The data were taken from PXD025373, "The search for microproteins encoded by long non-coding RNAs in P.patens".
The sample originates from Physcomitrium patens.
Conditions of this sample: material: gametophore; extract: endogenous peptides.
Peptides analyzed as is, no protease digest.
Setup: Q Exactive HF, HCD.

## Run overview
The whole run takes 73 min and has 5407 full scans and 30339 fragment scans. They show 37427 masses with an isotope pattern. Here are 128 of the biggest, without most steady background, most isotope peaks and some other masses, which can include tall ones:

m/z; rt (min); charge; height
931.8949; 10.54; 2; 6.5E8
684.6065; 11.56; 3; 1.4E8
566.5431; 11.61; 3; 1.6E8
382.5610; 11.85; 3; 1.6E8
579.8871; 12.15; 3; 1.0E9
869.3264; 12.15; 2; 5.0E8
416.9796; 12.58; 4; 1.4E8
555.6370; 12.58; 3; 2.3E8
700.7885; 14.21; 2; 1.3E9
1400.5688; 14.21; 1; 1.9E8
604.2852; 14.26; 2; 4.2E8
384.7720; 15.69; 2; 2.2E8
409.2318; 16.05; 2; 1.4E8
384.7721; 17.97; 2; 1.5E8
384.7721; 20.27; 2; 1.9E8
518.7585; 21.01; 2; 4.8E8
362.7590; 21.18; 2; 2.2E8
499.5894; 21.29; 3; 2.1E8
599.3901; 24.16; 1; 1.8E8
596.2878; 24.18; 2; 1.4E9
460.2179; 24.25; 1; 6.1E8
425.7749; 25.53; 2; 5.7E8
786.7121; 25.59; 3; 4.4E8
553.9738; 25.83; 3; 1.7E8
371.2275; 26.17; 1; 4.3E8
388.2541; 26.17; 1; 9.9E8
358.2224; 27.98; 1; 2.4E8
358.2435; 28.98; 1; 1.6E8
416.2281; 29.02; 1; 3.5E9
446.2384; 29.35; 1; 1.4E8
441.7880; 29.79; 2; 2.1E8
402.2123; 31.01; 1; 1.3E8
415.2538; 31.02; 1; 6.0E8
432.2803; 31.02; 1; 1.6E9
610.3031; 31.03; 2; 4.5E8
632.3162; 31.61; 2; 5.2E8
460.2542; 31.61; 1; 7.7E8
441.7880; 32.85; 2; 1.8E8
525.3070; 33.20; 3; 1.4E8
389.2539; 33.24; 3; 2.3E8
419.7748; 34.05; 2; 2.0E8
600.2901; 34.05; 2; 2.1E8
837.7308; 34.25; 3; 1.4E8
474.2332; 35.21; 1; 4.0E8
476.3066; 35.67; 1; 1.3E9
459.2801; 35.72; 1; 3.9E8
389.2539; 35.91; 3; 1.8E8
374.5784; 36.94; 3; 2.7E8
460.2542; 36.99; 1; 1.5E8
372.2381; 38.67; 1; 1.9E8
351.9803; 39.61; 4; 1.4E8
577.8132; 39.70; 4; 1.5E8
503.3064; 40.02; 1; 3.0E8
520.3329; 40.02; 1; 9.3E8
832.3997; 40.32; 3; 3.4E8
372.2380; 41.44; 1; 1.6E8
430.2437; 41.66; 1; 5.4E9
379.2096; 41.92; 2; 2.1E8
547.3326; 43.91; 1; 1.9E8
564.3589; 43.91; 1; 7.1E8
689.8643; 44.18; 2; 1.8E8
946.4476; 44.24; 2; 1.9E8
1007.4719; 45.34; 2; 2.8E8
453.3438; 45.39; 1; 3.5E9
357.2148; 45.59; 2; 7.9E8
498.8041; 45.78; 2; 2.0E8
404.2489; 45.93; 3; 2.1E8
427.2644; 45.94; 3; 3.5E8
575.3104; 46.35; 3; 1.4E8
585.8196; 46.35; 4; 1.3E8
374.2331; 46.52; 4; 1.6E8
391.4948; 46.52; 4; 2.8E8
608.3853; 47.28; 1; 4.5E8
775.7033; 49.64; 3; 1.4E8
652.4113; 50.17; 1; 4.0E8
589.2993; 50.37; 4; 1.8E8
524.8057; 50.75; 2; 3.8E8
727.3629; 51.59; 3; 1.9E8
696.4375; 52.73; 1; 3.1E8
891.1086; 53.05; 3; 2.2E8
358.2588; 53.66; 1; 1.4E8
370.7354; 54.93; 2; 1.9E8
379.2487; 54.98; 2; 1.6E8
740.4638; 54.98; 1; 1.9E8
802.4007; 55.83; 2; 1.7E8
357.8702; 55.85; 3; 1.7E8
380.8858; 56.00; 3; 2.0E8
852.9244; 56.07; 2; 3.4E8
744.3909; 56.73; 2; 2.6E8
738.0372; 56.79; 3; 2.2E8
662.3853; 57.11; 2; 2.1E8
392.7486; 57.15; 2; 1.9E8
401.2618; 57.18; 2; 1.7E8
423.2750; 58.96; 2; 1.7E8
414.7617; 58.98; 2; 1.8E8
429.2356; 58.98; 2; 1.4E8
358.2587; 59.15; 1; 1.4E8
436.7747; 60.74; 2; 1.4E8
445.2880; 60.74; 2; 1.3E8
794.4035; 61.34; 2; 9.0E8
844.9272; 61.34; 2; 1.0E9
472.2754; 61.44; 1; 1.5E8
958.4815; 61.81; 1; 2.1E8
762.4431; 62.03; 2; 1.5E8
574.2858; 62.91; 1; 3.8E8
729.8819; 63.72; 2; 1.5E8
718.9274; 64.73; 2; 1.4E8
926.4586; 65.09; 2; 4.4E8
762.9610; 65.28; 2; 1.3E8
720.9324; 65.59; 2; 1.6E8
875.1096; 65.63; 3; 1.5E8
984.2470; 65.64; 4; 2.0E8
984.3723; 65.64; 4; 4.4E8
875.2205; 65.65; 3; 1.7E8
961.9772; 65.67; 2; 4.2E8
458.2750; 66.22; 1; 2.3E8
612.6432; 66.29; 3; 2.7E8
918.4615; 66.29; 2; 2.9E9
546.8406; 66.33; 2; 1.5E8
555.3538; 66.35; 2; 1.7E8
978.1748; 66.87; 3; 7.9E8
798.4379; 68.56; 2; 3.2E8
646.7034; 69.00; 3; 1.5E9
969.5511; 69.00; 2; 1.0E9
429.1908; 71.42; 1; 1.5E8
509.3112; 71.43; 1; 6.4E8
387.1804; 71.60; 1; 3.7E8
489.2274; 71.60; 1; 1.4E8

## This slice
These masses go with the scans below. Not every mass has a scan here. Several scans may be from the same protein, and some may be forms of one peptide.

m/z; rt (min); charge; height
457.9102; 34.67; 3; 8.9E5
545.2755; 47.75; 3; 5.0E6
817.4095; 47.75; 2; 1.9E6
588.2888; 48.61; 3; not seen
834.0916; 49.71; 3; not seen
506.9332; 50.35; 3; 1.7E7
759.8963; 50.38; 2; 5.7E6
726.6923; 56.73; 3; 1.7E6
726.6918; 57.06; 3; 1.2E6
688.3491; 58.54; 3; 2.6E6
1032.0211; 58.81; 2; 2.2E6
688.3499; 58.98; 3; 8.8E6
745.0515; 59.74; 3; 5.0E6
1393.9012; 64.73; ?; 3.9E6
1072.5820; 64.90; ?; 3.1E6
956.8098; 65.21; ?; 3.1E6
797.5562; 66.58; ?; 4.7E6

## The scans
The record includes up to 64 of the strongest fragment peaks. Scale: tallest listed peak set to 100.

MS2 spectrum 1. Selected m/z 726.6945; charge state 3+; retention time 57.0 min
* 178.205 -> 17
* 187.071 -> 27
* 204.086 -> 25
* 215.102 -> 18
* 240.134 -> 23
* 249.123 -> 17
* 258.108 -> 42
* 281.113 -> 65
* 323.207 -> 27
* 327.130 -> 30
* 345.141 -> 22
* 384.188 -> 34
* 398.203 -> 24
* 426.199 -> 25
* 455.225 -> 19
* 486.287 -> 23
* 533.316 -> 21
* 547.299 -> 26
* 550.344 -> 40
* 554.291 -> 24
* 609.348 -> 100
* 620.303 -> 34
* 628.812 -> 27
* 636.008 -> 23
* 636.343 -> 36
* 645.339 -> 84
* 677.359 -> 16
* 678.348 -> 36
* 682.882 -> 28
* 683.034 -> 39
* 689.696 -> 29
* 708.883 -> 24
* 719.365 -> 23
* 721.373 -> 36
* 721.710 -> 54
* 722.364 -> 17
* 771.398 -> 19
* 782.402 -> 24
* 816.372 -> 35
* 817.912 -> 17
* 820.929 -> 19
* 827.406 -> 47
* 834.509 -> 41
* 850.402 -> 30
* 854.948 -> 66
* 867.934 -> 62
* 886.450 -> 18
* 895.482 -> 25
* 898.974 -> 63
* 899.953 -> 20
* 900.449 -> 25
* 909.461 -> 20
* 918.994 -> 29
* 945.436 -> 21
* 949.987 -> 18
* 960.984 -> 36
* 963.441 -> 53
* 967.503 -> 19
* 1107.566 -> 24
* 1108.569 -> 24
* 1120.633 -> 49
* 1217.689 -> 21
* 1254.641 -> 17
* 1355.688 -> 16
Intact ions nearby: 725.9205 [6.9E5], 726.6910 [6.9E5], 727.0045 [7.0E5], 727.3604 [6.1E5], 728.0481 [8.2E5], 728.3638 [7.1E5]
Possible sequences: {"AGESVTFVNNKGFPHNVVFD": "high"}
From: Plastocyanin, chloroplastic (PETE, Q9SXW9)
Annotation: 258.108 b(3) | 281.113 y(2) | 327.130 b(4)-H2O | 345.141 b(4) | 426.199 b(5)-H2O | 547.299 PHNVV internal | 628.812 y(11)-NH3 2+ | 827.406 y(7) | 867.934 y(15) 2+ | 899.953 b(17) 2+ | 900.449 b(17) 2+ isotope | 960.984 y(17) 2+

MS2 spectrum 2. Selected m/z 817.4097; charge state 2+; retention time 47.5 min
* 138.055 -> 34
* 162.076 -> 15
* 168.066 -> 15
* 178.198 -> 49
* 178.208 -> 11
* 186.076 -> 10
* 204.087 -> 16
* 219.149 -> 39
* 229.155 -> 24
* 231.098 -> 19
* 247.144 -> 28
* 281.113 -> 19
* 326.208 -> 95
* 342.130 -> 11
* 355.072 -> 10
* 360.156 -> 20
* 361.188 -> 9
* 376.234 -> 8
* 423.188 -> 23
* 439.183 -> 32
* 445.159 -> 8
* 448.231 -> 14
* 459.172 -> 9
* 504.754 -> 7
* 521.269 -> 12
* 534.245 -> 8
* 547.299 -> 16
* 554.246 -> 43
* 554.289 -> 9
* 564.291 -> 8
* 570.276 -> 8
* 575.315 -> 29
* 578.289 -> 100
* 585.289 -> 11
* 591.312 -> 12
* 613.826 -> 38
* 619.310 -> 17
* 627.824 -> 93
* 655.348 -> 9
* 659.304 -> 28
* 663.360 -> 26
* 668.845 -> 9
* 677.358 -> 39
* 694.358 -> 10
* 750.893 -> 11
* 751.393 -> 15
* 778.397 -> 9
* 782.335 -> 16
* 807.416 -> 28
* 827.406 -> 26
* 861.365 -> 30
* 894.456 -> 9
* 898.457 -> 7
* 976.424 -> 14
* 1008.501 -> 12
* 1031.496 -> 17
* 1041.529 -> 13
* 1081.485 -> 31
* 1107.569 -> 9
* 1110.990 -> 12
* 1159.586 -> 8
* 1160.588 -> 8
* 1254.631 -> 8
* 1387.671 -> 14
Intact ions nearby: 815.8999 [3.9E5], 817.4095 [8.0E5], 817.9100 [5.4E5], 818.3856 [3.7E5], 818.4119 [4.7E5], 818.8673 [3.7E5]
Compared with scan 1, this peptide measures about 544.26 Da lighter. The peaks in common include that scan's y(2) and y(7). Shifted by that mass, divided by the ion's charge: that scan's b(17) 2+ to 627.824 (b(11) 2+ here).
Possible sequences: {"FVNNKGFPHNVVFD": "very high"}
From: Plastocyanin, chloroplastic (PETE, Q9SXW9)
Annotation: 219.149 a(2) | 247.144 b(2) | 281.113 y(2) | 361.188 b(3) | 448.231 PHNV internal | 521.269 b(9) 2+ | 547.299 PHNVV internal | 578.289 b(10) 2+ | 619.310 b(11)-NH3 2+ | 627.824 b(11) 2+ | 668.845 b(12)-NH3 2+ | 677.358 b(12) 2+ | 750.893 b(13) 2+ | 751.393 b(13) 2+ isotope | 807.416 b(7) | 827.406 y(7) | 1031.496 y(9) | 1041.529 b(9) | 1159.586 y(10) | 1160.588 y(10) isotope | 1254.631 b(11) | 1387.671 y(12)

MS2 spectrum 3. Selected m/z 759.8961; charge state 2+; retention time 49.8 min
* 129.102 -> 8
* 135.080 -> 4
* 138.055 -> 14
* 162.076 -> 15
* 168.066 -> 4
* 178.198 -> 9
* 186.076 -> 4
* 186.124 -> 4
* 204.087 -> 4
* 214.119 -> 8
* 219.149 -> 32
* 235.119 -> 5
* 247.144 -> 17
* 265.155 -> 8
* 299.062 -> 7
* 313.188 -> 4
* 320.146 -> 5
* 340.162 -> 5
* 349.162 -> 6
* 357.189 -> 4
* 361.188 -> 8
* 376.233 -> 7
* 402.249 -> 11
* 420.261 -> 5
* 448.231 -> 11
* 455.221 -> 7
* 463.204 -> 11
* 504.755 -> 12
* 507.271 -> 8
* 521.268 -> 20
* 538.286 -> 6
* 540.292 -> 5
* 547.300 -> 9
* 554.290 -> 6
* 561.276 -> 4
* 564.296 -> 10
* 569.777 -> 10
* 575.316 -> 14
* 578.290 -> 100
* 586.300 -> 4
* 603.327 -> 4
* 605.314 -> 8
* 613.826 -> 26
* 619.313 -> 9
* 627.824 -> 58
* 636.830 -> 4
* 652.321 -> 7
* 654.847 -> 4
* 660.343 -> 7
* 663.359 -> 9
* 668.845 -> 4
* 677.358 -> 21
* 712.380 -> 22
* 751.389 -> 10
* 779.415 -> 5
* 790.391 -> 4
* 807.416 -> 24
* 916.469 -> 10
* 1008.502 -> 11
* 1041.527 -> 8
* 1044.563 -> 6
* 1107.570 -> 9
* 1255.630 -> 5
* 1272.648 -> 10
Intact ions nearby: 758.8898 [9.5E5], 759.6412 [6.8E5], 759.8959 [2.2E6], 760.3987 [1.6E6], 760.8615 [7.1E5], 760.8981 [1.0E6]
Compared with scan 2, the neutral mass is about 115.03 Da lighter. Shared peaks include scan 2's b(2), b(3), b(7), b(9), b(9) 2+, b(10) 2+, b(11) 2+ and b(12) 2+. Moved by the same mass: that scan's y(7) to 712.380 (y(6) here), y(9) to 916.469 (y(8) here), y(10) to 1044.563 (y(9) here), y(12) to 1272.648 (y(11) here).
Possible sequences: {"FVNNKGFPHNVVF": "very high"}
From: Plastocyanin, chloroplastic (PETE, Q9SXW9)
Annotation: 186.124 KG internal | 214.119 VN internal | 219.149 a(2) | 235.119 PH internal | 247.144 b(2) | 265.155 y(2) | 313.188 NVV internal | 349.162 PHN internal | 357.189 NNK internal | 361.188 b(3) | 448.231 PHNV internal | 521.268 b(9) 2+ | 547.300 PHNVV internal | 569.777 b(10)-NH3 2+ | 578.290 b(10) 2+ | 586.300 b(5)-NH3 | 603.327 b(5) | 619.313 b(11)-NH3 2+ | 627.824 b(11) 2+ | 636.830 y(11) 2+ | 660.343 b(6) | 668.845 b(12)-NH3 2+ | 677.358 b(12) 2+ | 712.380 y(6) | 751.389 prec-NH3 2+ | 790.391 b(7)-NH3 | 807.416 b(7) | 916.469 y(8) | 1041.527 b(9) | 1044.563 y(9) | 1255.630 y(11)-NH3 | 1272.648 y(11)

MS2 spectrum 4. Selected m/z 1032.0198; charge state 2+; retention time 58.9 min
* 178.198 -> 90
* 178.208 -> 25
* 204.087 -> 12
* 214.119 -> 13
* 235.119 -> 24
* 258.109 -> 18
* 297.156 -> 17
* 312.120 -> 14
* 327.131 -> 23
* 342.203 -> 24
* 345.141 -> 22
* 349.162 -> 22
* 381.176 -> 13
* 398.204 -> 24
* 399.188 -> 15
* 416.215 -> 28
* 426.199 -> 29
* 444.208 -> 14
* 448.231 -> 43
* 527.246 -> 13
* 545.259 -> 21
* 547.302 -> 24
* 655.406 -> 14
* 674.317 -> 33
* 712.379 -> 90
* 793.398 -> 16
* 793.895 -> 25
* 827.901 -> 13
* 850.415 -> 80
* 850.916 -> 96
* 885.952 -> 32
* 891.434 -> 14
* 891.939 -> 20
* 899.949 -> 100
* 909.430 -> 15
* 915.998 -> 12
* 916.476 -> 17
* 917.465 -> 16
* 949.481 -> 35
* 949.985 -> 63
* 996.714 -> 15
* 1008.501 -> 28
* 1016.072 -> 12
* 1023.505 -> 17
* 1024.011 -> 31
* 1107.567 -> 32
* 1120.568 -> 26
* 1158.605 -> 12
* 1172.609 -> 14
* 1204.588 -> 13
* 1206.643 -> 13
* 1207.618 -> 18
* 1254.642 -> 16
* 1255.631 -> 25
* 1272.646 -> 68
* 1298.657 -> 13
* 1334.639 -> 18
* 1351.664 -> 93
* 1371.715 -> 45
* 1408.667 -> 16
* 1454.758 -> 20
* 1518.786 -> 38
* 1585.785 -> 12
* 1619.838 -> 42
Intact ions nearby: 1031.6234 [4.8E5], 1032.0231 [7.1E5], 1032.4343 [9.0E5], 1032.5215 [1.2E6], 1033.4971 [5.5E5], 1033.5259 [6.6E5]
Relative to scan 1, the neutral mass is about 115.04 Da lighter. Shared peaks include scan 1's b(3), b(4) and b(17) 2+. Moved by the same mass: scan 1's y(7) to 712.379 (y(6) here).
Possible sequences: {"AGESVTFVNNKGFPHNVVF": "very high"}
From: Plastocyanin, chloroplastic (PETE, Q9SXW9)
Annotation: 214.119 VN internal | 235.119 PH internal | 258.109 b(3) | 327.131 b(4)-H2O | 345.141 b(4) | 349.162 PHN internal | 416.215 a(5) | 426.199 b(5)-H2O | 444.208 b(5) | 448.231 PHNV internal | 527.246 b(6)-H2O | 545.259 b(6) | 547.302 PHNVV internal | 674.317 b(7)-H2O | 712.379 y(6) | 793.398 b(15) 2+ | 793.895 b(15) 2+ isotope | 850.415 b(16) 2+ | 850.916 b(16) 2+ isotope | 891.434 b(17)-NH3 2+ | 891.939 b(17)-NH3 2+ isotope | 899.949 b(17) 2+ | 916.476 y(8) | 949.481 b(18) 2+ | 949.985 b(18) 2+ isotope | 1023.505 prec-NH3 2+ | 1024.011 prec-NH3 2+ isotope | 1158.605 y(10) | 1204.588 b(12) | 1255.631 y(11)-NH3 | 1272.646 y(11) | 1334.639 b(13)-NH3 | 1351.664 b(13) | 1371.715 y(12) | 1518.786 y(13) | 1585.785 b(15) | 1619.838 y(14)

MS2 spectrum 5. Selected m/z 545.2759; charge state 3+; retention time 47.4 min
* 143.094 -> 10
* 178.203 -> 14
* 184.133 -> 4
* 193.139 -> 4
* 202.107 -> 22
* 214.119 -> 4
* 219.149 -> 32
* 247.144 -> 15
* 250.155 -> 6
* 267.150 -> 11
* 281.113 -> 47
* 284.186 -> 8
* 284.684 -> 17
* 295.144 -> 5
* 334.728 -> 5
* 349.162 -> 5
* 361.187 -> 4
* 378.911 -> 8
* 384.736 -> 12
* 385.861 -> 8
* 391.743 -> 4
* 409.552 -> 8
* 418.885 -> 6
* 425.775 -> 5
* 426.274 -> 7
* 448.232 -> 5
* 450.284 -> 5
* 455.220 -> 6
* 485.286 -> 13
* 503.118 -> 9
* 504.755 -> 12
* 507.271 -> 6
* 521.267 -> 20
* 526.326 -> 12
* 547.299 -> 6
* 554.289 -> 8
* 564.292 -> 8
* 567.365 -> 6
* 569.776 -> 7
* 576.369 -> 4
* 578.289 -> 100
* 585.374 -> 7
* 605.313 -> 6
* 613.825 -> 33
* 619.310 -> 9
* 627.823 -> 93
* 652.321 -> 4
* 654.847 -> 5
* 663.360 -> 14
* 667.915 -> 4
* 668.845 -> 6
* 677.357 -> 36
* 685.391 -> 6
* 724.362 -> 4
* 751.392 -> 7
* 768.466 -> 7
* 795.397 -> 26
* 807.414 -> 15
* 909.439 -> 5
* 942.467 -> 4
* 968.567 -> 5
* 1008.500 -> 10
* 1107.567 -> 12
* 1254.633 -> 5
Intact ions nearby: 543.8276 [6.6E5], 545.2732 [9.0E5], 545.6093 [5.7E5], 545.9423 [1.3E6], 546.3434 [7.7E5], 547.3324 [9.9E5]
Same neutral mass as scan 2, in a different charge state and at about the same time. Shared peaks include scan 2's b(3), b(7), b(9) 2+, b(10) 2+, b(11), b(11) 2+, b(12) 2+ and y(2).
Possible sequences: {"FVNNKGFPHNVVFD": "very high"}
From: Plastocyanin, chloroplastic (PETE, Q9SXW9)
Annotation: 214.119 VN internal | 219.149 a(2) | 247.144 b(2) | 281.113 y(2) | 349.162 PHN internal | 361.187 b(3) | 448.232 PHNV internal | 521.267 b(9) 2+ | 547.299 PHNVV internal | 569.776 b(10)-NH3 2+ | 578.289 b(10) 2+ | 619.310 b(11)-NH3 2+ | 627.823 b(11) 2+ | 668.845 b(12)-NH3 2+ | 677.357 b(12) 2+ | 807.414 b(7) | 1254.633 b(11)

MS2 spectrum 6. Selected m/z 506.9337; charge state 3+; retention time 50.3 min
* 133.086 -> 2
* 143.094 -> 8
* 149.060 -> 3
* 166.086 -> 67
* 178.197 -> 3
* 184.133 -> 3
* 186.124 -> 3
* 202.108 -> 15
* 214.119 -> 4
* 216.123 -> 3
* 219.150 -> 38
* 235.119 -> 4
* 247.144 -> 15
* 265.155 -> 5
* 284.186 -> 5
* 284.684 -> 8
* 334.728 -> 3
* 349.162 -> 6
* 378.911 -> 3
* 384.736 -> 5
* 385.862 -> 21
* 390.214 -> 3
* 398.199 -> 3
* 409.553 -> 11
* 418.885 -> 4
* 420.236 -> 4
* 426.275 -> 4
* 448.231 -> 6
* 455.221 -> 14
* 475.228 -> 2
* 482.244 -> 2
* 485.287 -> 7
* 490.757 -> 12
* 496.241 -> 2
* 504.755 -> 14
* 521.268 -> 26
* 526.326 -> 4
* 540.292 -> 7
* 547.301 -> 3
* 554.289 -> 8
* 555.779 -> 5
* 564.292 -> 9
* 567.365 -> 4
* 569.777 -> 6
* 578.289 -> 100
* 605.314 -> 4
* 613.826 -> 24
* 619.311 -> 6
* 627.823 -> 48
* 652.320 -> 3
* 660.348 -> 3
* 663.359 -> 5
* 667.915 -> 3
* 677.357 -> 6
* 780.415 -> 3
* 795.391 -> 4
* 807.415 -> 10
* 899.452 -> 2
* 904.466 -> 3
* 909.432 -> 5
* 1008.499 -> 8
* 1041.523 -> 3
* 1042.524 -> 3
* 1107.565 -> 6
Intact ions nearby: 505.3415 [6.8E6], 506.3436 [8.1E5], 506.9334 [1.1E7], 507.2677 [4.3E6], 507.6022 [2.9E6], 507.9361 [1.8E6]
Same neutral mass as scan 3, in a different charge state. Shared peaks include scan 3's b(6), b(7), b(9), b(9) 2+, b(10) 2+, b(11) 2+, b(12) 2+ and y(2).
Possible sequences: {"FVNNKGFPHNVVF": "very high"}
From: Plastocyanin, chloroplastic (PETE, Q9SXW9)
Annotation: 166.086 y(1) | 186.124 KG internal | 214.119 VN internal | 219.150 a(2) | 235.119 PH internal | 247.144 b(2) | 265.155 y(2) | 349.162 PHN internal | 448.231 PHNV internal | 475.228 b(4) | 521.268 b(9) 2+ | 547.301 PHNVV internal | 569.777 b(10)-NH3 2+ | 578.289 b(10) 2+ | 619.311 b(11)-NH3 2+ | 627.823 b(11) 2+ | 660.348 b(6) | 677.357 b(12) 2+ | 807.415 b(7) | 904.466 b(8) | 1041.523 b(9) | 1042.524 b(9) isotope

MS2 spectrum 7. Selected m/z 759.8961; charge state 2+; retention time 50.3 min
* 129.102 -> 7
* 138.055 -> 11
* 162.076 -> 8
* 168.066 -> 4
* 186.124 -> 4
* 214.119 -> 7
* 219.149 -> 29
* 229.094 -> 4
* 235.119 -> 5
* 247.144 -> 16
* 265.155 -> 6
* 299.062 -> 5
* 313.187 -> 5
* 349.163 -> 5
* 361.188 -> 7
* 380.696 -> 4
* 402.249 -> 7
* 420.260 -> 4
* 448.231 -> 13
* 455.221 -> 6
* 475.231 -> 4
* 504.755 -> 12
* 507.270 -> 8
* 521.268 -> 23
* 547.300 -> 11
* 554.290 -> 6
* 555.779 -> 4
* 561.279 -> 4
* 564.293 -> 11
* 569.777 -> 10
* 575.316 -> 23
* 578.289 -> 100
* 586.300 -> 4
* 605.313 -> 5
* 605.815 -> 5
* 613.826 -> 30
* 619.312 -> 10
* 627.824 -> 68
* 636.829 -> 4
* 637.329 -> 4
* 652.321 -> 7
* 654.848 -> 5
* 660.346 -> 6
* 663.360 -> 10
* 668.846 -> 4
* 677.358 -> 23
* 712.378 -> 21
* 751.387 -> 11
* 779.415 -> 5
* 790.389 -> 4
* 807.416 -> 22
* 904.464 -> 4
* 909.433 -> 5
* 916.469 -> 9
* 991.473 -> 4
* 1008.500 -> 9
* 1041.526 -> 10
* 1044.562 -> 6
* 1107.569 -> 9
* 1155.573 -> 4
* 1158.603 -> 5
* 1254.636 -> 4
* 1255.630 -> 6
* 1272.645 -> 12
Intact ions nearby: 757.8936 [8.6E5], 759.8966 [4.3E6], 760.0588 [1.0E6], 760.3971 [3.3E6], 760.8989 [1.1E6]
Same precursor as scan 3. Recurring here: scan 3's b(11) 2+, b(12) 2+, y(2), y(6), y(8), y(9), y(11) and y(11) 2+.
Possible sequences: {"FVNNKGFPHNVVF": "very high"}
From: Plastocyanin, chloroplastic (PETE, Q9SXW9)
Annotation: 186.124 KG internal | 214.119 VN internal | 219.149 a(2) | 229.094 NN internal | 235.119 PH internal | 247.144 b(2) | 265.155 y(2) | 313.187 NVV internal | 349.163 PHN internal | 361.188 b(3) | 448.231 PHNV internal | 475.231 b(4) | 521.268 b(9) 2+ | 547.300 PHNVV internal | 569.777 b(10)-NH3 2+ | 578.289 b(10) 2+ | 586.300 b(5)-NH3 | 619.312 b(11)-NH3 2+ | 627.824 b(11) 2+ | 636.829 y(11) 2+ | 637.329 y(11) 2+ isotope | 660.346 b(6) | 668.846 b(12)-NH3 2+ | 677.358 b(12) 2+ | 712.378 y(6) | 751.387 prec-NH3 2+ | 790.389 b(7)-NH3 | 807.416 b(7) | 904.464 b(8) | 916.469 y(8) | 1041.526 b(9) | 1044.562 y(9) | 1155.573 b(10) | 1158.603 y(10) | 1254.636 b(11) | 1255.630 y(11)-NH3 | 1272.645 y(11)

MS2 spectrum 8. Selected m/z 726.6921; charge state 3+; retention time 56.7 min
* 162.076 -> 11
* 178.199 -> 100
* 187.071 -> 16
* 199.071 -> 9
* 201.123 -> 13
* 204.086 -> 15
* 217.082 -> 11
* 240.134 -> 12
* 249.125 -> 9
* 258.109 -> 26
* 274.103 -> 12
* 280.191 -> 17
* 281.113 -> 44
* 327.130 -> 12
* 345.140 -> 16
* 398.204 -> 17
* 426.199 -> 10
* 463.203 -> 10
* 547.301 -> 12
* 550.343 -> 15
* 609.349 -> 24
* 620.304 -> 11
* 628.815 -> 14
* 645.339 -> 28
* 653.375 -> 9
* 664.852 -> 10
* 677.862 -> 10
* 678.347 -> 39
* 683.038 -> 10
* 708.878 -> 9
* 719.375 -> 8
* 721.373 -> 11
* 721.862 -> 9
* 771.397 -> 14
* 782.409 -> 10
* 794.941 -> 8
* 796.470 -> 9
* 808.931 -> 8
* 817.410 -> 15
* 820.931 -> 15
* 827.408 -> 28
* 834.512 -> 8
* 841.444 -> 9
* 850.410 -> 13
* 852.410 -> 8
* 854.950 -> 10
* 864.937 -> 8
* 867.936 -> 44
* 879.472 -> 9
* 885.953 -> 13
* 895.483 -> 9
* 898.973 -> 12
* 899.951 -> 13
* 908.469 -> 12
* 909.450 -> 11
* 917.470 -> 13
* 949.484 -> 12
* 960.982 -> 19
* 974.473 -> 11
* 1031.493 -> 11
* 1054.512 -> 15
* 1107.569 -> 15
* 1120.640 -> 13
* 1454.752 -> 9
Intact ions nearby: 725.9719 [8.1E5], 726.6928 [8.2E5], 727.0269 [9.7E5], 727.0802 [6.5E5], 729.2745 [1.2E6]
Same precursor as scan 1 and at about the same time. Recurring here: that scan's b(3), b(4), b(17) 2+, y(2), y(7), y(15) 2+ and y(17) 2+.
Possible sequences: {"AGESVTFVNNKGFPHNVVFD": "very high"}
From: Plastocyanin, chloroplastic (PETE, Q9SXW9)
Annotation: 258.109 b(3) | 274.103 GES internal | 281.113 y(2) | 327.130 b(4)-H2O | 345.140 b(4) | 426.199 b(5)-H2O | 547.301 PHNVV internal | 628.815 y(11)-NH3 2+ | 817.410 y(14) 2+ | 827.408 y(7) | 850.410 b(16) 2+ | 867.936 y(15) 2+ | 899.951 b(17) 2+ | 908.469 y(16)-H2O 2+ | 917.470 y(16) 2+ | 949.484 b(18) 2+ | 960.982 y(17) 2+ | 974.473 y(8) | 1031.493 y(9)

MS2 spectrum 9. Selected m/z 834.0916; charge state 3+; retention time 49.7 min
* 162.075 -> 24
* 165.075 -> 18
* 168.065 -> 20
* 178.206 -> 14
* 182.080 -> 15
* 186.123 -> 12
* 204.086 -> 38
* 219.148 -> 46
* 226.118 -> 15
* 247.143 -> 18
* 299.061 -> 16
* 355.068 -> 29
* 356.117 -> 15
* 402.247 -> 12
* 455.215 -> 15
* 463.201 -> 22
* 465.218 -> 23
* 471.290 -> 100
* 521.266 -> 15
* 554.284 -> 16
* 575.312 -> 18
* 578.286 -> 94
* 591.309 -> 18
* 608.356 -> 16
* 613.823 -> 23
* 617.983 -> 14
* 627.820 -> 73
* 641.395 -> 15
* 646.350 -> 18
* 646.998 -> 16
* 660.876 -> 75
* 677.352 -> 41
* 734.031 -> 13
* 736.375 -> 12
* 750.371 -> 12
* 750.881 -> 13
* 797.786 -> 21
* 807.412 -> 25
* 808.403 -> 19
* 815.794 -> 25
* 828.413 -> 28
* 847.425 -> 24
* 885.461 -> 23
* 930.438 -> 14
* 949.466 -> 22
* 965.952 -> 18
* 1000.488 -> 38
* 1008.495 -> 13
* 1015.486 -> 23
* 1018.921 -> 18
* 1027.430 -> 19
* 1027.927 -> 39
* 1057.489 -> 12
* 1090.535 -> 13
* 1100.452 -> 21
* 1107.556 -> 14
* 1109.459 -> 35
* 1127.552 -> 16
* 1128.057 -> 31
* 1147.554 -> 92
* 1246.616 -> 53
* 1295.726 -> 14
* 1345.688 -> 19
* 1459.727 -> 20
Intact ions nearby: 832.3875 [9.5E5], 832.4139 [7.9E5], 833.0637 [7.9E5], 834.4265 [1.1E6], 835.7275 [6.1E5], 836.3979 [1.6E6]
Compared with scan 5, the neutral mass is about 866.45 Da heavier. Shared peaks include that scan's b(2), b(7), b(9) 2+, b(10) 2+, b(11) 2+ and b(12) 2+. Shifted by that mass: that scan's y(2) to 1147.554 (y(11) here).
Possible sequences: {"FVNNKGFPHNVVFDEDAVPAGVK": "very high"}
From: Plastocyanin, chloroplastic (PETE, Q9SXW9)
Annotation: 186.123 KG internal | 219.148 a(2) | 226.118 PAG internal | 247.143 b(2) | 471.290 y(5) | 521.266 b(9) 2+ | 578.286 b(10) 2+ | 627.820 b(11) 2+ | 641.395 y(7) | 677.352 b(12) 2+ | 750.881 b(13) 2+ | 807.412 b(7) | 808.403 b(14) 2+ | 828.413 prec-NH3 3+ | 847.425 y(16) 2+ | 885.461 y(9) | 930.438 b(16) 2+ | 949.466 y(18) 2+ | 965.952 b(17) 2+ | 1000.488 y(10) | 1015.486 b(18) 2+ | 1090.535 b(20)-H2O 2+ | 1127.552 y(21) 2+ | 1128.057 b(21) 2+ | 1147.554 y(11) | 1246.616 y(12) | 1345.688 y(13) | 1459.727 y(14)

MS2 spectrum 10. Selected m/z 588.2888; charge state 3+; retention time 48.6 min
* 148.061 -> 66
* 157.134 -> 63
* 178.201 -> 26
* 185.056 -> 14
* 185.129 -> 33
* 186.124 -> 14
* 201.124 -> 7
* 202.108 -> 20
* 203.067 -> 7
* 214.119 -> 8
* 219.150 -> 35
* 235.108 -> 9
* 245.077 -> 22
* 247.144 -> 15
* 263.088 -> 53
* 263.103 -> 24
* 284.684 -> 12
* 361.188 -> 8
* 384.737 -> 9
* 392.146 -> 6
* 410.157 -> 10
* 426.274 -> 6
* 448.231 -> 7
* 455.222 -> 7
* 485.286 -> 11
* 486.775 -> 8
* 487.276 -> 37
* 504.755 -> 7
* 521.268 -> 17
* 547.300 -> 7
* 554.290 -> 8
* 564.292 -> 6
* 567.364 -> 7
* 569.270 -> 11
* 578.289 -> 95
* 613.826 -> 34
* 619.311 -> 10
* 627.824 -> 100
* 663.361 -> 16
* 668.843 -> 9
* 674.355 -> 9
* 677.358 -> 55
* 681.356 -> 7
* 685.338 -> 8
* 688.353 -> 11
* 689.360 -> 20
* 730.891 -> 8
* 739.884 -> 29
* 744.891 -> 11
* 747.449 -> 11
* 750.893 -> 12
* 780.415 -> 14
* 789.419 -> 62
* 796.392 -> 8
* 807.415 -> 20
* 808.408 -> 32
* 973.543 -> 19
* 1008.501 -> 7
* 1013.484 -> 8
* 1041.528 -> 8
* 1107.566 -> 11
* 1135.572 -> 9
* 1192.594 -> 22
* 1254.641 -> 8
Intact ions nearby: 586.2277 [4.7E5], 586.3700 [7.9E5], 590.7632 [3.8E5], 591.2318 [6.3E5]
Against scan 5, this peptide measures about 129.04 Da heavier. Shared peaks include scan 5's b(2), b(3), b(7), b(9) 2+, b(10) 2+, b(11), b(11) 2+ and b(12) 2+. Moved by the same mass: scan 5's y(2) to 410.157 (y(3) here).
Possible sequences: {"FVNNKGFPHNVVFDE": "very high"}
From: Plastocyanin, chloroplastic (PETE, Q9SXW9)
Annotation: 148.061 y(1) | 186.124 KG internal | 214.119 VN internal | 219.150 a(2) | 235.108 FD-CO internal | 245.077 y(2)-H2O | 247.144 b(2) | 263.088 y(2) | 263.103 FD internal | 361.188 b(3) | 392.146 y(3)-H2O | 410.157 y(3) | 448.231 PHNV internal | 521.268 b(9) 2+ | 547.300 PHNVV internal | 578.289 b(10) 2+ | 619.311 b(11)-NH3 2+ | 627.824 b(11) 2+ | 668.843 b(12)-NH3 2+ | 677.358 b(12) 2+ | 750.893 b(13) 2+ | 807.415 b(7) | 808.408 b(14) 2+ | 1041.528 b(9) | 1254.641 b(11)

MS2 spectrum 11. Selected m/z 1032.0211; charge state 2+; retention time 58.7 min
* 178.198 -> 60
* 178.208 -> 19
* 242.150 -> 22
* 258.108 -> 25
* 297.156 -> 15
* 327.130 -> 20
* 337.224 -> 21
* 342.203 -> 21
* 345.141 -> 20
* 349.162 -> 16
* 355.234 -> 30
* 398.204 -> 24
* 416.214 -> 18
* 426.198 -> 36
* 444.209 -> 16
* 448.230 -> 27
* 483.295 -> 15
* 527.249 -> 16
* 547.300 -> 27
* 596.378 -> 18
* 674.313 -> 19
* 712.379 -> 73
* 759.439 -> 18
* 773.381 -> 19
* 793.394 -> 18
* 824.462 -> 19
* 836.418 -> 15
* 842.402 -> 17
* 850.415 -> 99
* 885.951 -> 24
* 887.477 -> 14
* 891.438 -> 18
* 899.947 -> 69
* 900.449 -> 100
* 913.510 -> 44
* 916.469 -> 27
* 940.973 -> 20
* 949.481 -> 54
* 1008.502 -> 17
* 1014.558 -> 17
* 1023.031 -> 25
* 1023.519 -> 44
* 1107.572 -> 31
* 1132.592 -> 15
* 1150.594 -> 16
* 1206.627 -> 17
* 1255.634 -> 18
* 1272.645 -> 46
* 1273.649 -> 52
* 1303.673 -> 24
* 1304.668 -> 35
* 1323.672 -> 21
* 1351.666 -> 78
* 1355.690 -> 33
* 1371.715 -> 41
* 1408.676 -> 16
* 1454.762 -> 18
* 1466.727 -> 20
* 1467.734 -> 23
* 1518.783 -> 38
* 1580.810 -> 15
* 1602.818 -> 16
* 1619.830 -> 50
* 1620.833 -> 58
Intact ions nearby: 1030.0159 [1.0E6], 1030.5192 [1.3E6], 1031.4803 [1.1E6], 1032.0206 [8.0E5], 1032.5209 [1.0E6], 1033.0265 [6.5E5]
The same precursor as scan 4 and at about the same time. The peaks in common include that scan's b(17) 2+, b(18) 2+, y(6), y(8), y(11), y(12), y(13) and y(14).
Possible sequences: {"AGESVTFVNNKGFPHNVVF": "very high"}
From: Plastocyanin, chloroplastic (PETE, Q9SXW9)
Annotation: 258.108 b(3) | 327.130 b(4)-H2O | 345.141 b(4) | 349.162 PHN internal | 416.214 a(5) | 426.198 b(5)-H2O | 444.209 b(5) | 448.230 PHNV internal | 527.249 b(6)-H2O | 547.300 PHNVV internal | 674.313 b(7)-H2O | 712.379 y(6) | 773.381 b(8)-H2O | 793.394 b(15) 2+ | 850.415 b(16) 2+ | 891.438 b(17)-NH3 2+ | 899.947 b(17) 2+ | 900.449 b(17) 2+ isotope | 916.469 y(8) | 940.973 b(18)-NH3 2+ | 949.481 b(18) 2+ | 1272.645 y(11) | 1273.649 y(11) isotope | 1323.672 a(13) | 1351.666 b(13) | 1371.715 y(12) | 1518.783 y(13) | 1602.818 y(14)-NH3 | 1619.830 y(14) | 1620.833 y(14) isotope

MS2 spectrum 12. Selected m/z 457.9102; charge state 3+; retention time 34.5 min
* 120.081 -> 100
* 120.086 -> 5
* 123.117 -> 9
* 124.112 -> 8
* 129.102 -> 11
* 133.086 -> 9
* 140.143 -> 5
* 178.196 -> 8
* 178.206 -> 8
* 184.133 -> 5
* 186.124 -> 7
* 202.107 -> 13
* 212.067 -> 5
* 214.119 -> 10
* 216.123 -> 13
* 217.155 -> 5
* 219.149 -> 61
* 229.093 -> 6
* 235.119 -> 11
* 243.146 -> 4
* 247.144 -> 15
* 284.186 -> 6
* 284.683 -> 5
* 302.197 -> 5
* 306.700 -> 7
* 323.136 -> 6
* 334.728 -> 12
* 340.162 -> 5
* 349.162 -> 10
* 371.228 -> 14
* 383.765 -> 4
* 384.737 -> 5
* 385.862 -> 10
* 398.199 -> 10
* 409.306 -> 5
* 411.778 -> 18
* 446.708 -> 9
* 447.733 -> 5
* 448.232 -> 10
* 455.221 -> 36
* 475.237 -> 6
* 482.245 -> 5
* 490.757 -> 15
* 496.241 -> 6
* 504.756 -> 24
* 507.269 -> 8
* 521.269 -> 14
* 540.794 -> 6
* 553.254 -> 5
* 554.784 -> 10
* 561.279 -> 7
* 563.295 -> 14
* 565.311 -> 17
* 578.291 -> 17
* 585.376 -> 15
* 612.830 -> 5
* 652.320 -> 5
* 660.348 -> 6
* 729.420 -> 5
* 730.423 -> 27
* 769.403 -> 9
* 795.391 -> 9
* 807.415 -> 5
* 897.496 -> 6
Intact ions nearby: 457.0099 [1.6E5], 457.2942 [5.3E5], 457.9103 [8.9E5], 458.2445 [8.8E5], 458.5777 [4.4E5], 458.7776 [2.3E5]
Compared with scan 3, this peptide measures about 147.07 Da lighter. Shared peaks include scan 3's b(2), b(6), b(7), b(9) 2+ and b(10) 2+. Moved by the same mass, divided by the ion's charge: that scan's y(6) to 565.311 (y(5) here), y(8) to 769.403 (y(7) here), y(9) to 897.496 (y(8) here), y(11) 2+ to 563.295 (y(10) 2+ here).
Possible sequences: {"FVNNKGFPHNVV": "very high"}
From: Plastocyanin, chloroplastic (PETE, Q9SXW9)
Annotation: 120.081 immonium F | 217.155 y(2) | 219.149 a(2) | 247.144 b(2) | 349.162 PHN internal | 448.232 PHNV internal | 521.269 b(9) 2+ | 554.784 y(10)-NH3 2+ | 563.295 y(10) 2+ | 565.311 y(5) | 578.291 b(10) 2+ | 612.830 y(11) 2+ | 660.348 b(6) | 769.403 y(7) | 807.415 b(7) | 897.496 y(8)

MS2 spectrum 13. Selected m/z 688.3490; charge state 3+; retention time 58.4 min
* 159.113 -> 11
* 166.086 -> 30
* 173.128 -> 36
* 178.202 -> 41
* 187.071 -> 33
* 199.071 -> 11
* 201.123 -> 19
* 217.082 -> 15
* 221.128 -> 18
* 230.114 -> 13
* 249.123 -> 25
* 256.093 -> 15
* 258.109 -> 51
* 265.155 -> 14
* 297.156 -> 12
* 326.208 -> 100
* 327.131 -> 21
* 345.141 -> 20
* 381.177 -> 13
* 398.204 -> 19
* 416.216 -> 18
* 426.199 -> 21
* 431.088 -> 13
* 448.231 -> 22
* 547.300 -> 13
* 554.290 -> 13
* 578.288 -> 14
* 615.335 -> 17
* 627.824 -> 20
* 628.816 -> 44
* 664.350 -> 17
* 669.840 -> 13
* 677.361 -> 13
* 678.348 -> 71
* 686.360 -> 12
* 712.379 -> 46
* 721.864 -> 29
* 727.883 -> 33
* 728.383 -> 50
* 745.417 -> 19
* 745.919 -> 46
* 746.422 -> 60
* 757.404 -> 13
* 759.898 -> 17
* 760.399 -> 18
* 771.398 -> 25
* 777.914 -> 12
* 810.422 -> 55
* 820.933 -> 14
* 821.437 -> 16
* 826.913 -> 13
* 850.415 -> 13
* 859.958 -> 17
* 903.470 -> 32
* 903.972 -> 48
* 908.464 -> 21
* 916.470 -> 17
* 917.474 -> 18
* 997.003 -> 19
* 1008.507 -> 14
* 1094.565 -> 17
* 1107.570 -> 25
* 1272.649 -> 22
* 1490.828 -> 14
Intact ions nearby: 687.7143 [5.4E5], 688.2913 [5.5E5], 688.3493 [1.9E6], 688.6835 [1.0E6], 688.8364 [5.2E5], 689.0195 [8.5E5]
The same neutral mass as scan 4, in a different charge state. The peaks in common include scan 4's b(3), b(4), b(16) 2+, y(6), y(8) and y(11).
Possible sequences: {"AGESVTFVNNKGFPHNVVF": "very high"}
From: Plastocyanin, chloroplastic (PETE, Q9SXW9)
Annotation: 166.086 y(1) | 230.114 a(3) | 258.109 b(3) | 265.155 y(2) | 327.131 b(4)-H2O | 345.141 b(4) | 426.199 b(5)-H2O | 448.231 PHNV internal | 547.300 PHNVV internal | 686.360 y(12) 2+ | 712.379 y(6) | 759.898 y(13) 2+ | 760.399 y(13) 2+ isotope | 810.422 y(14) 2+ | 850.415 b(16) 2+ | 859.958 y(15) 2+ | 903.470 y(16) 2+ | 903.972 y(16) 2+ isotope | 916.470 y(8) | 917.474 y(8) isotope | 1272.649 y(11)

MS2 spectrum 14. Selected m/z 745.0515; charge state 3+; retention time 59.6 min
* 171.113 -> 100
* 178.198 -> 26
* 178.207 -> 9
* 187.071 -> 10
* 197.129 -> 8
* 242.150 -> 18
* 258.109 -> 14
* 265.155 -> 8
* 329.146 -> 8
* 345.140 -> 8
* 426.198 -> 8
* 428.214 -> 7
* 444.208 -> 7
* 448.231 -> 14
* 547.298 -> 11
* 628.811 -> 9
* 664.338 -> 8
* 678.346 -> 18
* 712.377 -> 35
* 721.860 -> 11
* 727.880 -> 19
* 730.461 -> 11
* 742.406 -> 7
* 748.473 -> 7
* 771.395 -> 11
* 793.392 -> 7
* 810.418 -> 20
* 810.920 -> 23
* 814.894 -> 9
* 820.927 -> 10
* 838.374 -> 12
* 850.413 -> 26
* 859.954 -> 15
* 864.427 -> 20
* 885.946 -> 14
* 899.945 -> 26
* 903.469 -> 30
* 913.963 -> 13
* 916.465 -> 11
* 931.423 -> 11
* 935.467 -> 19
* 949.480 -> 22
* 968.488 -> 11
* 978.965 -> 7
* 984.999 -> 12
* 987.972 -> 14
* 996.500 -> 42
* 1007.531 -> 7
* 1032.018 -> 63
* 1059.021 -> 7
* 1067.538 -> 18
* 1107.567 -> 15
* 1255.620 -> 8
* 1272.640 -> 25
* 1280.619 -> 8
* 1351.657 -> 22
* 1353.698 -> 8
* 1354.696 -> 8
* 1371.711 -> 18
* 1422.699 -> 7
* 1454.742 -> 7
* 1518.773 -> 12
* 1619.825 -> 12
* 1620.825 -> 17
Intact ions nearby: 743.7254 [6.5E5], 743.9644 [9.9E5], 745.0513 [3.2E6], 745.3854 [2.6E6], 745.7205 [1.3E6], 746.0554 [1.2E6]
Relative to scan 11, this peptide measures about 170.11 Da heavier. Recurring here: scan 11's y(6), y(8), y(11), y(12), y(13) and y(14). Moved by the same mass, divided by the ion's charge: scan 11's b(3) to 428.214 (b(5) here), b(16) 2+ to 935.467 (b(18) 2+ here), b(17) 2+ to 984.999 (b(19) 2+ here).
Possible sequences: {"VAAGESVTFVNNKGFPHNVVF": "very high"}
From: Plastocyanin, chloroplastic (PETE, Q9SXW9)
Annotation: 171.113 b(2) | 187.071 GE internal | 242.150 b(3) | 258.109 AGE internal | 265.155 y(2) | 329.146 AAGE internal | 345.140 AGES internal | 428.214 b(5) | 448.231 PHNV internal | 547.298 PHNVV internal | 712.377 y(6) | 810.418 y(14) 2+ | 810.920 y(14) 2+ isotope | 859.954 y(15) 2+ | 903.469 y(16) 2+ | 916.465 y(8) | 935.467 b(18) 2+ | 984.999 b(19) 2+ | 996.500 y(18) 2+ | 1032.018 y(19) 2+ | 1059.021 y(20)-NH3 2+ | 1067.538 y(20) 2+ | 1255.620 y(11)-NH3 | 1272.640 y(11) | 1354.696 y(12)-NH3 | 1371.711 y(12) | 1518.773 y(13) | 1619.825 y(14) | 1620.825 y(14) isotope

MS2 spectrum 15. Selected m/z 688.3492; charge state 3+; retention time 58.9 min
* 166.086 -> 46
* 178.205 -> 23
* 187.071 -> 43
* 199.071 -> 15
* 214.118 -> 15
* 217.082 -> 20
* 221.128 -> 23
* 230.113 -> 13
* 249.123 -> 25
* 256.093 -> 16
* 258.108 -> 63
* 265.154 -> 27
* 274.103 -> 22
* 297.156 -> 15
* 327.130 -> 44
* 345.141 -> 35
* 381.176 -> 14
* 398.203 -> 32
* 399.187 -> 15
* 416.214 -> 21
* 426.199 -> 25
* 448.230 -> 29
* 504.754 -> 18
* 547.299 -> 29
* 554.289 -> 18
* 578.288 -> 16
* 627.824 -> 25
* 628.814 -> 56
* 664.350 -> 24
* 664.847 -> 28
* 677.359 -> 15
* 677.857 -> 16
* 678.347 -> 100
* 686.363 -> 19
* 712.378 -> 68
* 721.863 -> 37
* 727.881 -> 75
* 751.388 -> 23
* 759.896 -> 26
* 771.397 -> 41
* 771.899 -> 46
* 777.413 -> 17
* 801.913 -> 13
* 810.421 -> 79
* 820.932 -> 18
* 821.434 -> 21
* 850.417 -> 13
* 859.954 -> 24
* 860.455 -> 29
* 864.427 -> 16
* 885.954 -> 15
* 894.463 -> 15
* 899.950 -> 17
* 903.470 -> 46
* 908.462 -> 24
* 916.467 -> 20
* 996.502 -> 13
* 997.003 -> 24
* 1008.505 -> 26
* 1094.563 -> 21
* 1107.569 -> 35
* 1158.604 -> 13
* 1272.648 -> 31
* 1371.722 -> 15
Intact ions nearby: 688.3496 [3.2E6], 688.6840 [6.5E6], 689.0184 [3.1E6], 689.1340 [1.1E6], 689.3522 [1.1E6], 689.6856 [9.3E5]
The same precursor as scan 13 and at about the same time. Recurring here: that scan's y(6), y(8), y(11), y(12) 2+, y(13) 2+, y(14) 2+, y(15) 2+ and y(16) 2+.
Possible sequences: {"AGESVTFVNNKGFPHNVVF": "very high"}
From: Plastocyanin, chloroplastic (PETE, Q9SXW9)
Annotation: 166.086 y(1) | 230.113 a(3) | 256.093 GES-H2O internal | 258.108 b(3) | 265.154 y(2) | 274.103 GES internal | 327.130 b(4)-H2O | 345.141 b(4) | 426.199 b(5)-H2O | 448.230 PHNV internal | 547.299 PHNVV internal | 686.363 y(12) 2+ | 712.378 y(6) | 751.388 y(13)-NH3 2+ | 759.896 y(13) 2+ | 801.913 y(14)-NH3 2+ | 810.421 y(14) 2+ | 850.417 b(16) 2+ | 859.954 y(15) 2+ | 860.455 y(15) 2+ isotope | 894.463 y(16)-H2O 2+ | 899.950 b(17) 2+ | 903.470 y(16) 2+ | 916.467 y(8) | 996.502 y(18) 2+ | 997.003 y(18) 2+ isotope | 1158.604 y(10) | 1272.648 y(11) | 1371.722 y(12)

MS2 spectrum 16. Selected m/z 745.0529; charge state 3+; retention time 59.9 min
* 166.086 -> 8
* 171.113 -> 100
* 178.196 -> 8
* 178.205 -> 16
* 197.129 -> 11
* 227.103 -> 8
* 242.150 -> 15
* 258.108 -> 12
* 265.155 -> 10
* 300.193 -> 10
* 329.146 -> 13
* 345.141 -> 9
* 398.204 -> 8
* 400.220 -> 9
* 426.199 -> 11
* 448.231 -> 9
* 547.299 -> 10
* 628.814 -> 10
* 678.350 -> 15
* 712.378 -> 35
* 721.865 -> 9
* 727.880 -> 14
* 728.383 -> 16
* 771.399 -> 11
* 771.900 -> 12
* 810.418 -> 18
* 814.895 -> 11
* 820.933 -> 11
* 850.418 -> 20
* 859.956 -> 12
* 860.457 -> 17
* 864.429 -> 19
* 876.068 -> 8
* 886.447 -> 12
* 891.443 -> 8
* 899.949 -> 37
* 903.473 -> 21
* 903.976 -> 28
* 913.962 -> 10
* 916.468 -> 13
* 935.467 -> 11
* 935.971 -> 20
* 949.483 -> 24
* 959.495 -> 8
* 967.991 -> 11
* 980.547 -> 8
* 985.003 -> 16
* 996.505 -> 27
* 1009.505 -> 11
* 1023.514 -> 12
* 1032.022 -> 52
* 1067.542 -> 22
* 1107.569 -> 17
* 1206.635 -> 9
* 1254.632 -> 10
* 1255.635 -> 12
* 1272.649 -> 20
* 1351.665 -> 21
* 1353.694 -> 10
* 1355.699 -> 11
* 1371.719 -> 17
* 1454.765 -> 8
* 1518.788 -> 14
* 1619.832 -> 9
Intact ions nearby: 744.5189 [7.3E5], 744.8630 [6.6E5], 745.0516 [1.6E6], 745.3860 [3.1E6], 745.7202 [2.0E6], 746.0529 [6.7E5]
The same precursor as scan 14 and at about the same time. The peaks in common include scan 14's y(13), y(14), y(14) 2+, y(15) 2+, y(16) 2+, y(18) 2+, y(19) 2+ and y(20) 2+.
Possible sequences: {"VAAGESVTFVNNKGFPHNVVF": "very high"}
From: Plastocyanin, chloroplastic (PETE, Q9SXW9)
Annotation: 166.086 y(1) | 171.113 b(2) | 242.150 b(3) | 258.108 AGE internal | 265.155 y(2) | 329.146 AAGE internal | 345.141 AGES internal | 448.231 PHNV internal | 547.299 PHNVV internal | 712.378 y(6) | 810.418 y(14) 2+ | 859.956 y(15) 2+ | 860.457 y(15) 2+ isotope | 903.473 y(16) 2+ | 903.976 y(16) 2+ isotope | 916.468 y(8) | 935.467 b(18) 2+ | 935.971 b(18) 2+ isotope | 967.991 y(17) 2+ | 985.003 b(19) 2+ | 996.505 y(18) 2+ | 1023.514 y(19)-NH3 2+ | 1032.022 y(19) 2+ | 1067.542 y(20) 2+ | 1272.649 y(11) | 1371.719 y(12) | 1518.788 y(13) | 1619.832 y(14)

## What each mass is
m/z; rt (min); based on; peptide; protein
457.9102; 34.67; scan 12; FVNNKGFPHNVV; PETE
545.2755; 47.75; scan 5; FVNNKGFPHNVVFD; PETE
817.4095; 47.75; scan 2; FVNNKGFPHNVVFD; PETE
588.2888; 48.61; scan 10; FVNNKGFPHNVVFDE; PETE
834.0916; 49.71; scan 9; FVNNKGFPHNVVFDEDAVPAGVK; PETE
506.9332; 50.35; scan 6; FVNNKGFPHNVVF; PETE
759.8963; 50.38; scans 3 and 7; FVNNKGFPHNVVF; PETE
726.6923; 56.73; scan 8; AGESVTFVNNKGFPHNVVFD; PETE
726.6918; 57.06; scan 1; AGESVTFVNNKGFPHNVVFD; PETE
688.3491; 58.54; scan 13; AGESVTFVNNKGFPHNVVF; PETE
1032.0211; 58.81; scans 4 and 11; AGESVTFVNNKGFPHNVVF; PETE
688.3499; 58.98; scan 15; AGESVTFVNNKGFPHNVVF; PETE
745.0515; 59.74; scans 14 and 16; VAAGESVTFVNNKGFPHNVVF; PETE
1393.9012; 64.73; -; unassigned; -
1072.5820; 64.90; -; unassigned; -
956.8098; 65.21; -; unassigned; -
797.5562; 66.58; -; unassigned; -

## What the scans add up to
- Scans 1, 2, 3, 4, 5, 6, 7, 8, 9, 10, 11, 12, 13, 14, 15 and 16: 8 peptides of Plastocyanin, chloroplastic (PETE, Q9SXW9). These scans cover residues 92-122 of its 168 residues.